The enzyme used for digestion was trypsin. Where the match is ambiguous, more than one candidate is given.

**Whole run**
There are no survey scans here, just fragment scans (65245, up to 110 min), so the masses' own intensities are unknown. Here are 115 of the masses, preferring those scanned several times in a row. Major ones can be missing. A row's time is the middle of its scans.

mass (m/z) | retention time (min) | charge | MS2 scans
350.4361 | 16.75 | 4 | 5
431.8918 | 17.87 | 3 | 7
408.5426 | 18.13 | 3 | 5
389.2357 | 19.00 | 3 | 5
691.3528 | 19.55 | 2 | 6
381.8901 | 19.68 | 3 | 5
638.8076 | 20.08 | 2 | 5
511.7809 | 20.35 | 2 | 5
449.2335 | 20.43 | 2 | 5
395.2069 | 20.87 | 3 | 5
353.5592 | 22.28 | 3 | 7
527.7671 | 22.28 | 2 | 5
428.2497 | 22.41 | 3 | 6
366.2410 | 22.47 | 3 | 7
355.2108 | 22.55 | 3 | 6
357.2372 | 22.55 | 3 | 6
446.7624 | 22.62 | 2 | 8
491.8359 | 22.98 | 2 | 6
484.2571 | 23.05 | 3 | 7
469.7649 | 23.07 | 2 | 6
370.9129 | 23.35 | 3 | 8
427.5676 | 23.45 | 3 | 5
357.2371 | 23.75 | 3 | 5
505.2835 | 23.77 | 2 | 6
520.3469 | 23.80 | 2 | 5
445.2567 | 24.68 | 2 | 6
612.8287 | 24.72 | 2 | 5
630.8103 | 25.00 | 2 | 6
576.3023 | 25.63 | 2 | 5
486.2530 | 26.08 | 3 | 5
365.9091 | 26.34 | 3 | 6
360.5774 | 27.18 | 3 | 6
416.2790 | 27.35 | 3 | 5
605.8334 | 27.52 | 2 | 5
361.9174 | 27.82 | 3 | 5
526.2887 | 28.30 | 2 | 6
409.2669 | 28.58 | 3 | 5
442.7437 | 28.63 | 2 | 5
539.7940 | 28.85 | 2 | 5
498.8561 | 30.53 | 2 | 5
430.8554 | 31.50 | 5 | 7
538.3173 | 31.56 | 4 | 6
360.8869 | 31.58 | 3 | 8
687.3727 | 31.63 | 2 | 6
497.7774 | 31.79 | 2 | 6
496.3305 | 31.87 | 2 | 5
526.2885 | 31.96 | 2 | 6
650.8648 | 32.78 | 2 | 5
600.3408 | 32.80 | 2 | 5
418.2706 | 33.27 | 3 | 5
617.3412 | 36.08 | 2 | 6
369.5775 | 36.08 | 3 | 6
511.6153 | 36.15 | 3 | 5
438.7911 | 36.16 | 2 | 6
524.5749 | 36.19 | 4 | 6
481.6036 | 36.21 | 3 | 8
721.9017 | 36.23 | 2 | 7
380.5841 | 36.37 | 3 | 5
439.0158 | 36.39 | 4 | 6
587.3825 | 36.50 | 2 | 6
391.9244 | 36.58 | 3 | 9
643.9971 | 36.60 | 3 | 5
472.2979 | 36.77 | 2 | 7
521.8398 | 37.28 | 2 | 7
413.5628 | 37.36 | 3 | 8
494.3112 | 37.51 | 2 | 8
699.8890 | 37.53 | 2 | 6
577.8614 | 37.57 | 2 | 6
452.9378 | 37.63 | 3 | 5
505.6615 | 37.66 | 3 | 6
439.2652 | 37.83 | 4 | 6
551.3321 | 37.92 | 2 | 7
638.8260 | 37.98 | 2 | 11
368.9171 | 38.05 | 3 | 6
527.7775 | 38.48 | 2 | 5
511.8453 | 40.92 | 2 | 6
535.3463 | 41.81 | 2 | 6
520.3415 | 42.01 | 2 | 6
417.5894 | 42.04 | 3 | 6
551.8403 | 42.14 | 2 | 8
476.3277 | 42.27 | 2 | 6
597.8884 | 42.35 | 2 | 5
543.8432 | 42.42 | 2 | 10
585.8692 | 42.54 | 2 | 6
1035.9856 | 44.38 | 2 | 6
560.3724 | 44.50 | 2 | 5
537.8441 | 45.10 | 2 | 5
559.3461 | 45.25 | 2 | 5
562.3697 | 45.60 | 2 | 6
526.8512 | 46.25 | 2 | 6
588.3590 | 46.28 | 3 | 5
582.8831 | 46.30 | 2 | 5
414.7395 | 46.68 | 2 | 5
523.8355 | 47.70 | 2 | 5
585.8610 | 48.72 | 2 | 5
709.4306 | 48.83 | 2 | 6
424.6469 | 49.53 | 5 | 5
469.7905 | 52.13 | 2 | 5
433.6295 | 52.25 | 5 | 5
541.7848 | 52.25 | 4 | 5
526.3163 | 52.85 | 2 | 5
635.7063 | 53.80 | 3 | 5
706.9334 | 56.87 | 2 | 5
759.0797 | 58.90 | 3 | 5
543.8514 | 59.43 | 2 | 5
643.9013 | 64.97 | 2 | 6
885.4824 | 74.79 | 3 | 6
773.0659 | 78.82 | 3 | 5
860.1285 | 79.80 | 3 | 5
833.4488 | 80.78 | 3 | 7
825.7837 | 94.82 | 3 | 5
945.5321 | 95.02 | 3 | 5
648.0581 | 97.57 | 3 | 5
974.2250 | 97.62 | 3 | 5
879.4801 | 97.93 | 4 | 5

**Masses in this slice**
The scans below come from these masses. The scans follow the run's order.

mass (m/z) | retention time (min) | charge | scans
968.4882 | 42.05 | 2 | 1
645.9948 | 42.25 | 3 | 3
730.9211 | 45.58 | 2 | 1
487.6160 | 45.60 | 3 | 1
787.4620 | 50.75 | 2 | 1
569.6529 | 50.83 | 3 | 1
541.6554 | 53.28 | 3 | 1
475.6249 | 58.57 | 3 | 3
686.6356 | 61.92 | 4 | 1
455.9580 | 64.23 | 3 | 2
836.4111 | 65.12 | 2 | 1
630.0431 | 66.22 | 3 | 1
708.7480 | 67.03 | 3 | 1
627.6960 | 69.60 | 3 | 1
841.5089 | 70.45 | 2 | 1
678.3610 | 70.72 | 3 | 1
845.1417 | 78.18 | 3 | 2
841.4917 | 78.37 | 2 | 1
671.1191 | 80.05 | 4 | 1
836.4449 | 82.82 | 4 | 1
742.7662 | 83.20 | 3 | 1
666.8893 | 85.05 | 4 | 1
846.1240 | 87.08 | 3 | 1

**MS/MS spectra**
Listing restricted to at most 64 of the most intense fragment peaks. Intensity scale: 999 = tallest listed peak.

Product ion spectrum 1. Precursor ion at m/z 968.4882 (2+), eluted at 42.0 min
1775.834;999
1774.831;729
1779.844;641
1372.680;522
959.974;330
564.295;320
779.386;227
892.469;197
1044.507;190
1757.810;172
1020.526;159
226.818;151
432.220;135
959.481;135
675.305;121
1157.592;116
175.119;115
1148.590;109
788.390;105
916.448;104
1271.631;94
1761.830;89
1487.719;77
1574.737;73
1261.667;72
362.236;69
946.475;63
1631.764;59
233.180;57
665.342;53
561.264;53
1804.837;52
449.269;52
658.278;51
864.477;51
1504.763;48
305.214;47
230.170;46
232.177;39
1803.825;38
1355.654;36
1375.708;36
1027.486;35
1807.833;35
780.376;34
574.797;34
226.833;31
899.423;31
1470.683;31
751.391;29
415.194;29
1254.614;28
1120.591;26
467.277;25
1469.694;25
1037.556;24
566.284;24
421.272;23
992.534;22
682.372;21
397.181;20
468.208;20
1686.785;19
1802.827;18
Match: [TMTpro]-GSDTNIQQLNEQER
Confidence: 99%
Fragment annotation:
mz,ion
175.119,y1 +R
432.220,y3 +QE
561.264,y4 +E
675.305,y5 +N
788.390,y6 +L
916.448,y7 +Q
1044.507,y8 +Q
1157.592,y9 +I
1271.631,y10 +N
1372.680,y11 +T
1487.719,y12 +D
1574.737,y13 +S
362.236,b1 +[TMTpro]-G
449.269,b2 +S
564.295,b3 +D
665.342,b4 +T
779.386,b5 +N
892.469,b6 +I
1020.526,b7 +Q
1148.590,b8 +Q
1261.667,b9 +L
1375.708,b10 +N
1504.763,b11 +E
415.194,y3-NH3
658.278,y5-NH3
899.423,y7-NH3
1027.486,y8-NH3
1254.614,y10-NH3
1355.654,y11-NH3
1469.694,y12-H2O
1470.683,y12-NH3
421.272,a2
751.391,a5
864.477,a6
992.534,a7
1120.591,a8
959.481,precursor-H2O++
959.974,precursor-NH3++
305.214,cleaved tag

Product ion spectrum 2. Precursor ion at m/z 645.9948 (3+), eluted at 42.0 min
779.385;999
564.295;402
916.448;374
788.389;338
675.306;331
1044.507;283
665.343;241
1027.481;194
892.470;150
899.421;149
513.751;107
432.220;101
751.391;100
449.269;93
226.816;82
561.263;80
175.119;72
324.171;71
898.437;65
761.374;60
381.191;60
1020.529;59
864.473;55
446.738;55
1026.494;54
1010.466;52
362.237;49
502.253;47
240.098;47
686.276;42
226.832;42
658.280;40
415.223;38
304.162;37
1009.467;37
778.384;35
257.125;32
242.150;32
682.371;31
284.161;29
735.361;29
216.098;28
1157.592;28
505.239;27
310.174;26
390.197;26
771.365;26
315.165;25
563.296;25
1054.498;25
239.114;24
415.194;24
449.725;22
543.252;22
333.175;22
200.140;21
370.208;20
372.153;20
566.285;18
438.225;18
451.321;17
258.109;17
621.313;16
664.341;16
Same neutral mass as scan 1, in a different charge state and at about the same time. Shared peaks include that scan's y1, y3, y4, y5, y6, y7, y8 and y9.
Match: [TMTpro]-GSDTNIQQLNEQER
Confidence: 99%
Fragment annotation:
mz,ion
175.119,y1 +R
304.162,y2 +E
432.220,y3 +Q
561.263,y4 +E
675.306,y5 +N
788.389,y6 +L
916.448,y7 +Q
1044.507,y8 +Q
1157.592,y9 +I
362.237,b1 +[TMTpro]-G
449.269,b2 +S
564.295,b3 +D
665.343,b4 +T
779.385,b5 +N
892.470,b6 +I
1020.529,b7 +Q
415.194,y3-NH3
543.252,y4-H2O
658.280,y5-NH3
771.365,y6-NH3
898.437,y7-H2O
899.421,y7-NH3
449.725,y7-H2O++
1026.494,y8-H2O
1027.481,y8-NH3
513.751,y8-H2O++
761.374,b5-H2O
751.391,a5
864.473,a6
216.098,int TN
240.098,int EQ-H2O
242.150,int IQ
257.125,int QQ
258.109,int EQ
370.208,int IQQ
372.153,int NEQ

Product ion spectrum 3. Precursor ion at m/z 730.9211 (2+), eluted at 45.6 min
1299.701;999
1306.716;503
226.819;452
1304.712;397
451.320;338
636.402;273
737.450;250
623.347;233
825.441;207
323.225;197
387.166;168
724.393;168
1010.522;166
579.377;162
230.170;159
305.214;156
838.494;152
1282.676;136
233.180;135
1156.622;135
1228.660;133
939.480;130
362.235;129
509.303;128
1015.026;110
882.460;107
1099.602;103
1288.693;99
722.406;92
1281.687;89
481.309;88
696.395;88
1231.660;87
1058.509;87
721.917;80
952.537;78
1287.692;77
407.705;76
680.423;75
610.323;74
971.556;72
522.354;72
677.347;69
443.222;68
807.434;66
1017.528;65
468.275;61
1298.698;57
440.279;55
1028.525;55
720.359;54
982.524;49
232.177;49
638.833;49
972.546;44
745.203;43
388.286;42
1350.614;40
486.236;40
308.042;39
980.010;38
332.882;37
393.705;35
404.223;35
Match: [TMTpro]-GFNTTGGAK[TMTpro]
Confidence: 99%
Fragment annotation:
mz,ion
451.320,y1 +K[TMTpro]
522.354,y2 +A
579.377,y3 +G
636.402,y4 +G
737.450,y5 +T
838.494,y6 +T
952.537,y7 +N
1099.602,y8 +F
362.235,b1 +[TMTpro]-G
509.303,b2 +F
623.347,b3 +N
724.393,b4 +T
825.441,b5 +T
882.460,b6 +G
939.480,b7 +G
1010.522,b8 +A
807.434,b5-H2O
481.309,a2
696.395,a4
982.524,a8
721.917,precursor-H2O++
722.406,precursor-NH3++
305.214,cleaved tag

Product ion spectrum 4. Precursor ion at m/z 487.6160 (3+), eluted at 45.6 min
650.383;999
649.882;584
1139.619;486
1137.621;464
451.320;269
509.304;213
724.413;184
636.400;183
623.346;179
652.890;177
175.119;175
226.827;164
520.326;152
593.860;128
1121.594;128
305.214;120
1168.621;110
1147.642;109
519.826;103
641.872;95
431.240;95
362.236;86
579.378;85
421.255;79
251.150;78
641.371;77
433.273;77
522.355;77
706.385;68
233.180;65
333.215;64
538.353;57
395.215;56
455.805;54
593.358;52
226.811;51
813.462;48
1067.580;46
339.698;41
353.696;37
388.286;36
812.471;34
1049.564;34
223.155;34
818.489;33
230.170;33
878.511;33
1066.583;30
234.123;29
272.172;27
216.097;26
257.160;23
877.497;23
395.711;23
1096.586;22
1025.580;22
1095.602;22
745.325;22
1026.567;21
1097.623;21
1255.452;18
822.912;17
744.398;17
Same neutral mass as scan 3, at another charge and at about the same time. The peaks in common include scan 3's b1, b2, b3, y1, y2, y3 and y4.
Match: [TMTpro]-GFNTTGGAK[TMTpro]
Confidence: 99%
Fragment annotation:
mz,ion
451.320,y1 +K[TMTpro]
522.355,y2 +A
579.378,y3 +G
636.400,y4 +G
362.236,b1 +[TMTpro]-G
509.304,b2 +F
623.346,b3 +N
706.385,b4-H2O
305.214,cleaved tag

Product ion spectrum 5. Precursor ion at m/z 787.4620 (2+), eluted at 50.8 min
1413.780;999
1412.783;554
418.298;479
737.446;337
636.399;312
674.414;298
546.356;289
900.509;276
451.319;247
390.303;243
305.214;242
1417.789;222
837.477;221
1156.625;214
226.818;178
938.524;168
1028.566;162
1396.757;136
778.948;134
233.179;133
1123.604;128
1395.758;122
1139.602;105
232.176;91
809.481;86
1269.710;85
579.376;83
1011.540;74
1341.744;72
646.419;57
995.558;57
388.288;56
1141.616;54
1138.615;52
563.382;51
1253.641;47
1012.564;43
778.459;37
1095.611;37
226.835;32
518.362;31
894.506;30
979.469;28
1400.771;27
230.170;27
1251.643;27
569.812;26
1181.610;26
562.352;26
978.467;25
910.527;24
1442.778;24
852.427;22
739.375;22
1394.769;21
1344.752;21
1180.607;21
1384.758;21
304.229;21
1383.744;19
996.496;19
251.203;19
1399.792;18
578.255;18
Match: [TMTpro]-IQQYTGQK[TMTpro]
Confidence: 99%
Fragment annotation:
mz,ion
451.319,y1 +K[TMTpro]
579.376,y2 +Q
636.399,y3 +G
737.446,y4 +T
900.509,y5 +Y
1028.566,y6 +Q
1156.625,y7 +Q
418.298,b1 +[TMTpro]-I
546.356,b2 +Q
674.414,b3 +Q
837.477,b4 +Y
938.524,b5 +T
1123.604,b7 +GQ
562.352,y2-NH3
1011.540,y6-NH3
1138.615,y7-H2O
1139.602,y7-NH3
569.812,y7-H2O++
390.303,a1
518.362,a2
646.419,a3
809.481,a4
910.527,a5
1095.611,a7
778.459,precursor-H2O++
778.948,precursor-NH3++
305.214,cleaved tag

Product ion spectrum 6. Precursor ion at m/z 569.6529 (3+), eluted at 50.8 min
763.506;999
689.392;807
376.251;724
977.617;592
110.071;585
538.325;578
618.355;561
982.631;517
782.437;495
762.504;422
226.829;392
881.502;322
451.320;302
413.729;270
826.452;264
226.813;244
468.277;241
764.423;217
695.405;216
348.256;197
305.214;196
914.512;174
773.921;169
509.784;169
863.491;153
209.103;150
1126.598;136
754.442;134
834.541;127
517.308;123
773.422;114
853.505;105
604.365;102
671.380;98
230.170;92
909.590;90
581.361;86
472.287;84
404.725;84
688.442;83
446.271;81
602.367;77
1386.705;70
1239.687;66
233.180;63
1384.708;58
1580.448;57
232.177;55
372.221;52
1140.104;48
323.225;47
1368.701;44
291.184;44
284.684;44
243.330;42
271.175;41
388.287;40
Match: [TMTpro]-YLGGSVHATAGTLR
Confidence: 99%
Fragment annotation:
mz,ion
446.271,y4
517.308,y5 +A
618.355,y6 +T
689.392,y7 +A
826.452,y8 +H
413.729,y8++
1126.598,y12
1239.687,y13 +L
468.277,b1 +[TMTpro]-Y
581.361,b2 +L
695.405,b4 +GG
782.437,b5 +S
881.502,b6 +V
509.784,b7++ +H
271.175,y2-NH3
372.221,y3-NH3
671.380,y7-H2O
404.725,y8-H2O++
764.423,b5-H2O
863.491,b6-H2O
754.442,a5
853.505,a6
209.103,int HA
110.071,imm. H
305.214,cleaved tag

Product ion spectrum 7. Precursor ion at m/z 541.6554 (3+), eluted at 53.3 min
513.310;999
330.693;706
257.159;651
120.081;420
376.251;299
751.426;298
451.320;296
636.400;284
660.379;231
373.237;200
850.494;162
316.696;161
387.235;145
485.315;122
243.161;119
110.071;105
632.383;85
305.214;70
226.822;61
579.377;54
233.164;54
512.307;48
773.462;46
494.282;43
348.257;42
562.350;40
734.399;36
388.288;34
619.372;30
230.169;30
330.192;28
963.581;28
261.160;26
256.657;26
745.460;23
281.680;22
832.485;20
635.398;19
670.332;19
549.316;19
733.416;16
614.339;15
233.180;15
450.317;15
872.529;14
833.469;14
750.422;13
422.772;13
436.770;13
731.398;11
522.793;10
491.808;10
Match: [TMTpro]-AHFIVDGQK[TMTpro]
Confidence: 99%
Fragment annotation:
mz,ion
451.320,y1 +K[TMTpro]
579.377,y2 +Q
636.400,y3 +G
751.426,y4 +D
850.494,y5 +V
963.581,y6 +I
376.251,b1 +[TMTpro]-A
513.310,b2 +H
257.159,b2++
660.379,b3 +F
330.693,b3++
773.462,b4 +I
387.235,b4++
872.529,b5 +V
436.770,b5++
494.282,b6++ +D
522.793,b7++ +G
562.350,y2-NH3
281.680,y2-NH3++
619.372,y3-NH3
733.416,y4-H2O
734.399,y4-NH3
832.485,y5-H2O
833.469,y5-NH3
348.257,a1
485.315,a2
632.383,a3
233.164,int FI-CO
261.160,int FI
110.071,imm. H
120.081,imm. F
305.214,cleaved tag

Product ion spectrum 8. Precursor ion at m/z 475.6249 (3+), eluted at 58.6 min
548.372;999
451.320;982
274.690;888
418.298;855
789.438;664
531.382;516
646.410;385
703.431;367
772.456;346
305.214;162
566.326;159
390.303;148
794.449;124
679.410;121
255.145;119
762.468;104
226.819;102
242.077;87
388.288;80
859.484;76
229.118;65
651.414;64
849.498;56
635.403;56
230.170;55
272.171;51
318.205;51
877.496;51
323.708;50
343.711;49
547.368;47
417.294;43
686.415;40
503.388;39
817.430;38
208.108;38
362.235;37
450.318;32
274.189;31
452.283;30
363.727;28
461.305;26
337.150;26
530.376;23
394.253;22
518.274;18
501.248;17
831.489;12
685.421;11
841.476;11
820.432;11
Match: [TMTpro]-LLDGSSPK[TMTpro]
Confidence: 99%
Fragment annotation:
mz,ion
451.320,y1 +K[TMTpro]
548.372,y2 +P
274.690,y2++
635.403,y3 +S
318.205,y3++
418.298,b1 +[TMTpro]-L
531.382,b2 +L
646.410,b3 +D
703.431,b4 +G
877.496,b6 +SS
685.421,b4-H2O
772.456,b5-H2O
859.484,b6-H2O
390.303,a1
503.388,a2
849.498,a6
229.118,int LD
305.214,cleaved tag

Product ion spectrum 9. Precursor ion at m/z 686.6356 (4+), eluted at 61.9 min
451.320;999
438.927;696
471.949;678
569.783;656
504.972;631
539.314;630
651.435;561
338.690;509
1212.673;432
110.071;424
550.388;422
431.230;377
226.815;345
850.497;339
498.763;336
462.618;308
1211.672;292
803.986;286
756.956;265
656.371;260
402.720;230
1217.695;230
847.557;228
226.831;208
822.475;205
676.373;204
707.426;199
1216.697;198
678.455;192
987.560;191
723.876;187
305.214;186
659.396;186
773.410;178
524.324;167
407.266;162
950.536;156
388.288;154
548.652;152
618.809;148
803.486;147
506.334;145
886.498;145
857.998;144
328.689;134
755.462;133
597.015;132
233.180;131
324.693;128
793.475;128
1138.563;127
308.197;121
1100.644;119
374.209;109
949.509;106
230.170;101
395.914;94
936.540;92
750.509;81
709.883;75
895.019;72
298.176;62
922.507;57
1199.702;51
Match: [TMTpro]-YAHAGGYNPPIVVIHGN[Deamidated]QVK[TMTpro]
Confidence: 80%
Runners-up: [TMTpro]-YAHAGGYNPPIVVIHGNQ[Deamidated]VK[TMTpro] (prob. 15%)
Localization is not certain.
Fragment annotation under the best match:
mz,ion
451.320,y1 +K[TMTpro]
550.388,y2 +V
793.475,y4 +N[Deamidated]Q
850.497,y5 +G
987.560,y6 +H
1100.644,y7 +I
1199.702,y8 +V
803.486,y12++
539.314,b2 +[TMTpro]-YA
676.373,b3 +H
338.690,b3++
374.209,b4++ +A
402.720,b5++ +G
431.230,b6++ +G
1138.563,b8 +YN
569.783,b8++
308.197,int PPI
407.266,int PPIV
506.334,int PPIVV
110.071,imm. H
305.214,cleaved tag

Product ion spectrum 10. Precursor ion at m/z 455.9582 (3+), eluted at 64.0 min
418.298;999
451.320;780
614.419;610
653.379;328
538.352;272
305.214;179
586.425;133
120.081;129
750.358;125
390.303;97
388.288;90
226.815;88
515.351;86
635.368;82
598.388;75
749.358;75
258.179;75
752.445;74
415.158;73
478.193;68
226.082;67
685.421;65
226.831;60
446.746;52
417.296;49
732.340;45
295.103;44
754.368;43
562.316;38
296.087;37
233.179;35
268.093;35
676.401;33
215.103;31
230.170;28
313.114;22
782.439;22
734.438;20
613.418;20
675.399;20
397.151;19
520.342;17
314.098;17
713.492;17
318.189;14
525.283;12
Match: [TMTpro]-LPVVDSK[TMTpro]
Confidence: 99%
Fragment annotation:
mz,ion
451.320,y1 +K[TMTpro]
538.352,y2 +S
653.379,y3 +D
752.445,y4 +V
418.298,b1 +[TMTpro]-L
515.351,b2 +P
614.419,b3 +V
713.492,b4 +V
520.342,y2-H2O
635.368,y3-H2O
318.189,y3-H2O++
734.438,y4-H2O
390.303,a1
586.425,a3
215.103,int VD
305.214,cleaved tag

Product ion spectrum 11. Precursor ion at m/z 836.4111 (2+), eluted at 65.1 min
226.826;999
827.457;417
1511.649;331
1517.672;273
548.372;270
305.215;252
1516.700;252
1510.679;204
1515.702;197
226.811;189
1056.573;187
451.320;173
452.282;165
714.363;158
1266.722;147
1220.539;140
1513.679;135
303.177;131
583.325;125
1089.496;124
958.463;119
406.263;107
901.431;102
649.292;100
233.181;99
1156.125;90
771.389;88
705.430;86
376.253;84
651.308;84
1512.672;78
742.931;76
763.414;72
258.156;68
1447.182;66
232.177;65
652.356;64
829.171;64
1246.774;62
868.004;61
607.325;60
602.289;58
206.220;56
Match: [TMTpro]-FMMGPSVGEEQR
Confidence: 90%
Fragment annotation:
mz,ion
303.177,y2 +QR
901.431,y8
958.463,y9 +G
1089.496,y10 +M
1220.539,y11 +M
452.282,b1 +[TMTpro]-F
583.325,b2 +M
714.363,b3 +M
771.389,b4 +G
305.215,cleaved tag

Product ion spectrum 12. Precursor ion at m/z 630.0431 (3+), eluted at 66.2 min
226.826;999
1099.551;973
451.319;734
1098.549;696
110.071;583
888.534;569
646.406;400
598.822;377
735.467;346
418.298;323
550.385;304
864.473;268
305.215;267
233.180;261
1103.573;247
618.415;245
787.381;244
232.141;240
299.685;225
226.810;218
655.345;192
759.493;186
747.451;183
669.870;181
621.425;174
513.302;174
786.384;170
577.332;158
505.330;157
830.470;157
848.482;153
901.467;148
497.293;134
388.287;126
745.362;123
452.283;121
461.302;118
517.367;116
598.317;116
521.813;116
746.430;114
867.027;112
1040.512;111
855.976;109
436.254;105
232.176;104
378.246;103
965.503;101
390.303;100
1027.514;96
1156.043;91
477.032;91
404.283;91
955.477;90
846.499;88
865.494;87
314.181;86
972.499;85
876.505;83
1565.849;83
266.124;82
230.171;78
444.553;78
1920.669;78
Match: [TMTpro]-LLDLEHQNAVK[TMTpro]
Confidence: 99%
Fragment annotation:
mz,ion
451.319,y1 +K[TMTpro]
550.385,y2 +V
621.425,y3 +A
735.467,y4 +N
418.298,b1 +[TMTpro]-L
646.406,b3 +LD
759.493,b4 +L
888.534,b5 +E
513.302,b6++ +H
577.332,b7++ +Q
669.870,b9++ +NA
846.499,y5-NH3
390.303,a1
618.415,a3
110.071,imm. H
305.215,cleaved tag

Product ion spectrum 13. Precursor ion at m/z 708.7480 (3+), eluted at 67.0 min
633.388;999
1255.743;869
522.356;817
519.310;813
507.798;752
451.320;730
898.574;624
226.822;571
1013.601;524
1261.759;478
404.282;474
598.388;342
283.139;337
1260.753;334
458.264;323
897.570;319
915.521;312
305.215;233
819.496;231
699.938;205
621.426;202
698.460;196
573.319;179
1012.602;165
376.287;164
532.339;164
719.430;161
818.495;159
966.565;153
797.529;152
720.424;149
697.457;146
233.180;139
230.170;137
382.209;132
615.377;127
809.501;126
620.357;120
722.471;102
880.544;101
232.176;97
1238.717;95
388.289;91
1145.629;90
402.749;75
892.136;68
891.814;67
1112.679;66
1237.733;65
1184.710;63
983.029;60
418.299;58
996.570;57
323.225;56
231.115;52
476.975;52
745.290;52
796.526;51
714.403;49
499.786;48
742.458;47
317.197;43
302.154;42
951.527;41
Match: [TMTpro]-QVTPGQVMVASTVAK[TMTpro]
Confidence: 99%
Fragment annotation:
mz,ion
451.320,y1 +K[TMTpro]
522.356,y2 +A
621.426,y3 +V
722.471,y4 +T
809.501,y5 +S
880.544,y6 +A
532.339,b2 +[TMTpro]-QV
633.388,b3 +T
915.521,b6 +PGQ
1145.629,b8 +VM
615.377,b3-H2O
996.570,b7-H2O
283.139,int PGQ
302.154,int MVA
382.209,int PGQV
305.215,cleaved tag

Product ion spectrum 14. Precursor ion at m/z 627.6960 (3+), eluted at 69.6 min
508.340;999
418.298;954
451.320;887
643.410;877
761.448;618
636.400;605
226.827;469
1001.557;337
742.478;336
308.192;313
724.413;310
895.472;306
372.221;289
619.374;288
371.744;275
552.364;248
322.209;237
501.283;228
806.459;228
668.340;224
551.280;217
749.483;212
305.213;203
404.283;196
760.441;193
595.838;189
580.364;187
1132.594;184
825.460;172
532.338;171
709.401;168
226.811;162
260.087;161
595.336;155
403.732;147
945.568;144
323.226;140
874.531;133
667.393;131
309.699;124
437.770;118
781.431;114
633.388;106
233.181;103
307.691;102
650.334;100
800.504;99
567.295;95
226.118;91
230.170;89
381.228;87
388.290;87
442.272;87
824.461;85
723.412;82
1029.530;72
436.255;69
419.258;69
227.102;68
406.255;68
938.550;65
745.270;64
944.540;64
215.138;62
Match: [TMTpro]-LPQVSDGMIQGK[TMTpro]
Confidence: 99%
Fragment annotation:
mz,ion
451.320,y1 +K[TMTpro]
508.340,y2 +G
636.400,y3 +Q
749.483,y4 +I
418.298,b1 +[TMTpro]-L
643.410,b3 +PQ
742.478,b4 +V
944.540,b6 +SD
1001.557,b7 +G
1132.594,b8 +M
619.374,y3-NH3
260.087,int SDG
305.213,cleaved tag

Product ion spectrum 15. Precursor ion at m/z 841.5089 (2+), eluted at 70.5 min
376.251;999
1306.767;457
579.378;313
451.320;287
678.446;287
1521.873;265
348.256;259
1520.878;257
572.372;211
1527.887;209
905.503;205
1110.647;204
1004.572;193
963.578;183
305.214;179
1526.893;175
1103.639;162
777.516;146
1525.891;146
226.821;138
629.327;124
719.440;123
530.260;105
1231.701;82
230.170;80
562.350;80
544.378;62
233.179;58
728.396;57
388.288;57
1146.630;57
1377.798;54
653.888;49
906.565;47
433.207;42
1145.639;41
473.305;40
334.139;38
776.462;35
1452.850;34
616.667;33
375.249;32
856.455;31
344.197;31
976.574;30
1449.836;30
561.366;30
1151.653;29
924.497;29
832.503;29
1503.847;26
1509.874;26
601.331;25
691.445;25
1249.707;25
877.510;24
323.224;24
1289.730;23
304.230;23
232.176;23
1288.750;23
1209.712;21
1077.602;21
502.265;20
Match: [TMTpro]-APVFGEVVQK[TMTpro]
Confidence: 99%
Fragment annotation:
mz,ion
451.320,y1 +K[TMTpro]
579.378,y2 +Q
678.446,y3 +V
777.516,y4 +V
906.565,y5 +E
963.578,y6 +G
1110.647,y7 +F
1209.712,y8 +V
1306.767,y9 +P
653.888,y9++
376.251,b1 +[TMTpro]-A
473.305,b2 +P
572.372,b3 +V
719.440,b4 +F
776.462,b5 +G
905.503,b6 +E
1004.572,b7 +V
1103.639,b8 +V
1231.701,b9 +Q
561.366,y2-H2O
562.350,y2-NH3
1288.750,y9-H2O
1289.730,y9-NH3
348.256,a1
544.378,a3
691.445,a4
877.510,a6
976.574,a7
832.503,precursor-H2O++
334.139,int FGE
344.197,int PVF
433.207,int VFGE
530.260,int PVFGE
629.327,int PVFGEV
305.214,cleaved tag

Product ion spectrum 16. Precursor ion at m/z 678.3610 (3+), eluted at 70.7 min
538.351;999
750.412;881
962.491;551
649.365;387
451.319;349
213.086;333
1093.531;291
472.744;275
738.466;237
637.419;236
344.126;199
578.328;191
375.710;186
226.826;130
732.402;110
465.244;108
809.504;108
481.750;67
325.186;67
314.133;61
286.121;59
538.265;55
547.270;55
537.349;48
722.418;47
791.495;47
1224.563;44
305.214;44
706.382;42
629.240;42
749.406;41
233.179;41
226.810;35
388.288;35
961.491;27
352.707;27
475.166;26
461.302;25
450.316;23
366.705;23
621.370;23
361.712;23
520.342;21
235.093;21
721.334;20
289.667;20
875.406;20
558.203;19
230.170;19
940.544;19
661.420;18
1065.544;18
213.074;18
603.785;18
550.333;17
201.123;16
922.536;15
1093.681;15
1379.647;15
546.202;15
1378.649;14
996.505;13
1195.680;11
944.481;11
Match: [TMTpro]-C[Carbamidomethyl]IATPDMMATVSK[TMTpro]
Confidence: 99%
Fragment annotation:
mz,ion
451.319,y1 +K[TMTpro]
538.351,y2 +S
637.419,y3 +V
738.466,y4 +T
809.504,y5 +A
940.544,y6 +M
465.244,b1 +[TMTpro]-C[Carbamidomethyl]
578.328,b2 +I
649.365,b3 +A
750.412,b4 +T
962.491,b6 +PD
1093.531,b7 +M
1224.563,b8 +M
520.342,y2-H2O
791.495,y5-H2O
922.536,y6-H2O
732.402,b4-H2O
944.481,b6-H2O
1378.649,b10-H2O
550.333,a2
621.370,a3
722.418,a4
1065.544,a7
201.123,int TV
213.086,int PD
314.133,int TPD
344.126,int PDM
475.166,int PDMM
546.202,int PDMMA
305.214,cleaved tag
1379.647,b10-H2O M+1

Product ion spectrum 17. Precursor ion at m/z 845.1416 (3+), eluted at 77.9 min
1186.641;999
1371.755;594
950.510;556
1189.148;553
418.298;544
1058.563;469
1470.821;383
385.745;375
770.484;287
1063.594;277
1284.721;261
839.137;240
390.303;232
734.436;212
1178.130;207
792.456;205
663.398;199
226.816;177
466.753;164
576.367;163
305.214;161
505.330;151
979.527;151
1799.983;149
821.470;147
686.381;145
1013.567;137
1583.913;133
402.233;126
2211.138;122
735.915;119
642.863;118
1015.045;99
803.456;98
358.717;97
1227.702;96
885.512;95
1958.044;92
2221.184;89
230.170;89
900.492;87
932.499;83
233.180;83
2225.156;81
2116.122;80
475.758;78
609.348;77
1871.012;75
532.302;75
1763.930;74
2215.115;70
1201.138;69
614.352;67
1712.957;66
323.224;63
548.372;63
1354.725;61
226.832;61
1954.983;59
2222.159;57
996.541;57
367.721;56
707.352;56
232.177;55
Match: [TMTpro]-ISASASEIVSGTLQDYK[TMTpro]R
Confidence: 99%
Fragment annotation:
mz,ion
770.484,y3 +YK[TMTpro]R
385.745,y3++
885.512,y4 +D
1013.567,y5 +Q
1227.702,y7 +TL
614.352,y7++
1284.721,y8 +G
642.863,y8++
1371.755,y9 +S
686.381,y9++
1470.821,y10 +V
735.915,y10++
1583.913,y11 +I
792.456,y11++
1712.957,y12 +E
1799.983,y13 +S
900.492,y13++
1871.012,y14 +A
1958.044,y15 +S
979.527,y15++
1015.045,y16++ +A
2116.122,y17 +S
1058.563,y17++
418.298,b1 +[TMTpro]-I
505.330,b2 +S
576.367,b3 +A
663.398,b4 +S
734.436,b5 +A
821.470,b6 +S
950.510,b7 +E
1063.594,b8 +I
1763.930,b15
996.541,y5-NH3
1354.725,y9-NH3
803.456,b6-H2O
932.499,b7-H2O
390.303,a1
548.372,a3
839.137,precursor-H2O+++
305.214,cleaved tag

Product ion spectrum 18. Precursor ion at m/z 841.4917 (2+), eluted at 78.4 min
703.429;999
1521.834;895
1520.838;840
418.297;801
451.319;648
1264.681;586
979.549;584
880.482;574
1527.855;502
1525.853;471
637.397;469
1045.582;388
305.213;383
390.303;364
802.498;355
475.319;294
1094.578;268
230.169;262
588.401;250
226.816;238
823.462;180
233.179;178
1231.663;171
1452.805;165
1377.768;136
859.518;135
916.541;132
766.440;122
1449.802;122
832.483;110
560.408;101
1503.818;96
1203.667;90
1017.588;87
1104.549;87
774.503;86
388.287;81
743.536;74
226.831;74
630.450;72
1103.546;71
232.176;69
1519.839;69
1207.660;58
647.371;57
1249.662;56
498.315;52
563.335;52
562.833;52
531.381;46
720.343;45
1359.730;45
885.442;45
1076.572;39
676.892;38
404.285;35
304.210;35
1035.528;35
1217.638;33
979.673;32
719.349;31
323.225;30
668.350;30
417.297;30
Match: [TMTpro]-IGLDVGGEWK[TMTpro]
Confidence: 99%
Fragment annotation:
mz,ion
451.319,y1 +K[TMTpro]
637.397,y2 +W
766.440,y3 +E
823.462,y4 +G
880.482,y5 +G
979.549,y6 +V
1094.578,y7 +D
1207.660,y8 +L
1264.681,y9 +G
418.297,b1 +[TMTpro]-I
475.319,b2 +G
588.401,b3 +L
703.429,b4 +D
802.498,b5 +V
859.518,b6 +G
916.541,b7 +G
1045.582,b8 +E
1231.663,b9 +W
1076.572,y7-H2O
390.303,a1
560.408,a3
774.503,a5
1017.588,a8
1203.667,a9
832.483,precursor-H2O++
305.213,cleaved tag

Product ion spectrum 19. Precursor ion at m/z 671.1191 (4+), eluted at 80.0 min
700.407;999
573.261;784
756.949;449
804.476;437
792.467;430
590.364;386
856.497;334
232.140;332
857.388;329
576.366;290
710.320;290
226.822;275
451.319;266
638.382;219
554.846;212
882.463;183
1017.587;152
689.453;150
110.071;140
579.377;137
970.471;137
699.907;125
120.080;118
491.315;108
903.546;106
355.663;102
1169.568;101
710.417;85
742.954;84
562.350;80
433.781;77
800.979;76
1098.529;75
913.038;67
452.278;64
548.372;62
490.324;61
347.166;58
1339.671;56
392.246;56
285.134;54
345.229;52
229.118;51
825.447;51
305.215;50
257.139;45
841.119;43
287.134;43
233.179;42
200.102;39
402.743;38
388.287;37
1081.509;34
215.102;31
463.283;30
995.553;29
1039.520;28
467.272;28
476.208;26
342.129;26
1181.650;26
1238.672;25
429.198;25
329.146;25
Match: [TMTpro]-K[TMTpro]ELEAYGIAQIFHPEDGR
Confidence: 99%
Fragment annotation:
mz,ion
232.140,y2 +GR
347.166,y3 +D
476.208,y4 +E
573.261,y5 +P
287.134,y5++
710.320,y6 +H
355.663,y6++
857.388,y7 +F
429.198,y7++
970.471,y8 +I
1098.529,y9 +Q
1169.568,y10 +A
1339.671,y12 +GI
433.781,b2++ +[TMTpro]-K[TMTpro]E
490.324,b3++ +L
554.846,b4++ +E
590.364,b5++ +A
700.407,b7++ +YG
756.949,b8++ +I
792.467,b9++ +A
856.497,b10++ +Q
913.038,b11++ +I
1081.509,y9-NH3
200.102,int AQ
257.139,int FH-CO
285.134,int FH
342.129,int PED
110.071,imm. H
120.080,imm. F
305.215,cleaved tag

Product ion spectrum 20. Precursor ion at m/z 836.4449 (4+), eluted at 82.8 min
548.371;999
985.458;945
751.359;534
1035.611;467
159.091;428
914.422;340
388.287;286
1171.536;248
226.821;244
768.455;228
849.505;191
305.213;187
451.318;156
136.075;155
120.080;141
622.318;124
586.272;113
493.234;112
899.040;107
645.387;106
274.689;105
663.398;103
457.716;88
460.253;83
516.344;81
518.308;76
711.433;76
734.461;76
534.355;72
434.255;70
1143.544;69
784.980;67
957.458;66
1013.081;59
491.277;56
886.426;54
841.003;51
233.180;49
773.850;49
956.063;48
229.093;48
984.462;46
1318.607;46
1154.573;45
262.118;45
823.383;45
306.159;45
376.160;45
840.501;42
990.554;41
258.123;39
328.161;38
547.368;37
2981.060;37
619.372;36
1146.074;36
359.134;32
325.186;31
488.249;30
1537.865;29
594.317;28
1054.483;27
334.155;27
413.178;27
Match: [TMTpro]-EGMEYAWFNNVETK[TMTpro]PGIGYPK[TMTpro]
Confidence: 99%
Fragment annotation:
mz,ion
451.318,y1 +K[TMTpro]
548.371,y2 +P
274.689,y2++
711.433,y3 +Y
768.455,y4 +G
1035.611,y7 +PGI
518.308,y7++
734.461,y8++ +K[TMTpro]
784.980,y9++ +T
849.505,y10++ +E
899.040,y11++ +V
956.063,y12++ +N
1013.081,y13++ +N
434.255,b1 +[TMTpro]-E
491.277,b2 +G
622.318,b3 +M
751.359,b4 +E
914.422,b5 +Y
985.458,b6 +A
1171.536,b7 +W
1318.607,b8 +F
1154.573,b14++
840.501,y10-H2O++
1146.074,b14-NH3++
594.317,a3
886.426,a5
957.458,a6
1143.544,a7
229.093,int NN
258.123,int AW
262.118,int FN
306.159,int WF-CO
325.186,int PGIG
328.161,int NNV
334.155,int WF
376.160,int FNN
488.249,int PGIGY
516.344,int TK[TMTpro]-H2O
534.355,int TK[TMTpro]
645.387,int ETK[TMTpro]-H2O
663.398,int ETK[TMTpro]
120.080,imm. F
136.075,imm. Y
159.091,imm. W
305.213,cleaved tag
841.003,y10-H2O++ M+1

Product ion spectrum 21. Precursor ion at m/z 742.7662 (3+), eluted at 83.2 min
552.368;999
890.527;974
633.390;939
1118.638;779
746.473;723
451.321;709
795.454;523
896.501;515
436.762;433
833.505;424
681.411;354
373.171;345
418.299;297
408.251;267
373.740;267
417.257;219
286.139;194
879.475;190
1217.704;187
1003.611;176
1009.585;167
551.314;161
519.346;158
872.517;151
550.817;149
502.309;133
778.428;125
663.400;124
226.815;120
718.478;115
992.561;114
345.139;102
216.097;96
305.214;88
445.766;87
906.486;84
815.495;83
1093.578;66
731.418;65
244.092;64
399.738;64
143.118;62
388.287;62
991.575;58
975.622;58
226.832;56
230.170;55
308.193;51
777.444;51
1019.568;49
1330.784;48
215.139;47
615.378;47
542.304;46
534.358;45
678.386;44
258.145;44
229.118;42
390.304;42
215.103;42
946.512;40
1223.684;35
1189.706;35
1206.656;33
Match: [TMTpro]-LTNLSGIDVLTNETK[TMTpro]
Confidence: 99%
Fragment annotation:
mz,ion
451.321,y1 +K[TMTpro]
552.368,y2 +T
681.411,y3 +E
795.454,y4 +N
896.501,y5 +T
1009.585,y6 +L
1223.684,y8 +DV
418.299,b1 +[TMTpro]-L
519.346,b2 +T
633.390,b3 +N
746.473,b4 +L
833.505,b5 +S
890.527,b6 +G
1003.611,b7 +I
1118.638,b8 +D
1217.704,b9 +V
1330.784,b10 +L
534.358,y2-H2O
663.400,y3-H2O
777.444,y4-H2O
778.428,y4-NH3
879.475,y5-NH3
991.575,y6-H2O
992.561,y6-NH3
1206.656,y8-NH3
615.378,b3-H2O
815.495,b5-H2O
872.517,b6-H2O
390.304,a1
718.478,a4
975.622,a7
1189.706,a9
215.103,int DV
215.139,int LT
216.097,int TN
229.118,int ID
244.092,int NE
258.145,int LSG
286.139,int GID
345.139,int TNE
373.171,int SGID
305.214,cleaved tag

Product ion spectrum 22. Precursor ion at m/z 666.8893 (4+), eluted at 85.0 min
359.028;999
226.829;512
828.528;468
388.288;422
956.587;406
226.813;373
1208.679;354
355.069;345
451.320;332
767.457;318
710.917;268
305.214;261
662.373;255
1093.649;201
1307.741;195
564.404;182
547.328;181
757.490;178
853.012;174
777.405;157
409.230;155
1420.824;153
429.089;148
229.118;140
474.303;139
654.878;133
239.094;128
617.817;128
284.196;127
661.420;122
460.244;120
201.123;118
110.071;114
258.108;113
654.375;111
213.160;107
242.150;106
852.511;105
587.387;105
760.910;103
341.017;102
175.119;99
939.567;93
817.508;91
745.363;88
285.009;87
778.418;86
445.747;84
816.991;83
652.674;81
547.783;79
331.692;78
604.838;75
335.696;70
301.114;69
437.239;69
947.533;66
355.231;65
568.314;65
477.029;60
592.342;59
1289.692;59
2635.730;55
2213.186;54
Match: LDK[TMTpro]NDAAVLLVDHQAGLLSLVR
Confidence: 99%
Fragment annotation:
mz,ion
175.119,y1 +R
474.303,y4 +SLV
587.387,y5 +L
757.490,y7 +GL
828.528,y8 +A
956.587,y9 +Q
1093.649,y10 +H
547.328,y10++
1208.679,y11 +D
604.838,y11++
1307.741,y12 +V
654.375,y12++
1420.824,y13 +L
710.917,y13++
767.457,y14++ +L
816.991,y15++ +V
852.511,y16++ +A
229.118,b2 +LD
661.420,b3 +K[TMTpro]
445.747,b5++ +ND
939.567,y9-NH3
437.239,b5-NH3++
201.123,a2
242.150,int AAV
258.108,int DAA
284.196,int AVL
301.114,int NDA
355.231,int AAVL
777.405,int DK[TMTpro]ND
110.071,imm. H
305.214,cleaved tag
654.878,y12++ M+1
853.012,y16++ M+1

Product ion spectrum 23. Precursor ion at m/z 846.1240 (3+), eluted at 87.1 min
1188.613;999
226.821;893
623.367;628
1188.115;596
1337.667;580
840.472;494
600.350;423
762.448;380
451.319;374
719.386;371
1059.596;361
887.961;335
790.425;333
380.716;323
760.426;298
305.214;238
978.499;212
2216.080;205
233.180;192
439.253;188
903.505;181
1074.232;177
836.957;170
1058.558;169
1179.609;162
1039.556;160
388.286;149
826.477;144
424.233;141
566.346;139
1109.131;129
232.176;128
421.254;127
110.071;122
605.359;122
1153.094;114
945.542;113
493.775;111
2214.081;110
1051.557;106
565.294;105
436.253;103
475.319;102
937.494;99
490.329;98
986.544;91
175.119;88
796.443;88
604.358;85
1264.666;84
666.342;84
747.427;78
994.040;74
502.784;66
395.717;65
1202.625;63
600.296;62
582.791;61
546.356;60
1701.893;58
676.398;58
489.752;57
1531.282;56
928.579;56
Match: [TMTpro]-METTK[TMTpro]PSFQ[Deamidated]DVLEFVR
Confidence: 90%
Fragment annotation:
mz,ion
175.119,y1 +R
421.254,y3 +FV
762.448,y6 +VLE
1337.667,y11
986.544,y14++ +TTK[TMTpro]
436.253,b1 +[TMTpro]-M
565.294,b2 +E
666.342,b3 +T
600.350,b5++ +TK[TMTpro]
887.961,b10++
937.494,b11++ +V
994.040,b12++ +L
1058.558,b13++ +E
305.214,cleaved tag

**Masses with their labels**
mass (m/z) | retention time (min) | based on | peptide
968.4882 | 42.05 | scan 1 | [TMTpro]-GSDTNIQQLNEQER
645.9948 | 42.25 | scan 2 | [TMTpro]-GSDTNIQQLNEQER
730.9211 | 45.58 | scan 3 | [TMTpro]-GFNTTGGAK[TMTpro]
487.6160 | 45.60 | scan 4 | [TMTpro]-GFNTTGGAK[TMTpro]
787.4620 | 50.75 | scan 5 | [TMTpro]-IQQYTGQK[TMTpro]
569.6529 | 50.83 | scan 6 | [TMTpro]-YLGGSVHATAGTLR
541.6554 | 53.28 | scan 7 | [TMTpro]-AHFIVDGQK[TMTpro]
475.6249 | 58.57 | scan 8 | [TMTpro]-LLDGSSPK[TMTpro]
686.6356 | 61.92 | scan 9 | [TMTpro]-YAHAGGYNPPIVVIHGN[Deamidated]QVK[TMTpro] (site uncertain)
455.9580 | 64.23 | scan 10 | [TMTpro]-LPVVDSK[TMTpro]
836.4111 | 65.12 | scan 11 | [TMTpro]-FMMGPSVGEEQR
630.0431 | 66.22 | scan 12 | [TMTpro]-LLDLEHQNAVK[TMTpro]
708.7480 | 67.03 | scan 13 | [TMTpro]-QVTPGQVMVASTVAK[TMTpro]
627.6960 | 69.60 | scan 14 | [TMTpro]-LPQVSDGMIQGK[TMTpro]
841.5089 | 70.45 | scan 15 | [TMTpro]-APVFGEVVQK[TMTpro]
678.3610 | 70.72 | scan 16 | [TMTpro]-C[Carbamidomethyl]IATPDMMATVSK[TMTpro]
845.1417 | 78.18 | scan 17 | [TMTpro]-ISASASEIVSGTLQDYK[TMTpro]R
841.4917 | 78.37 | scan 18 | [TMTpro]-IGLDVGGEWK[TMTpro]
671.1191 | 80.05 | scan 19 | [TMTpro]-K[TMTpro]ELEAYGIAQIFHPEDGR
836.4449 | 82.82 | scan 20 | [TMTpro]-EGMEYAWFNNVETK[TMTpro]PGIGYPK[TMTpro]
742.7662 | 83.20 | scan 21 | [TMTpro]-LTNLSGIDVLTNETK[TMTpro]
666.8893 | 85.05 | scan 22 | LDK[TMTpro]NDAAVLLVDHQAGLLSLVR
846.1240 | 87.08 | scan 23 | [TMTpro]-METTK[TMTpro]PSFQ[Deamidated]DVLEFVR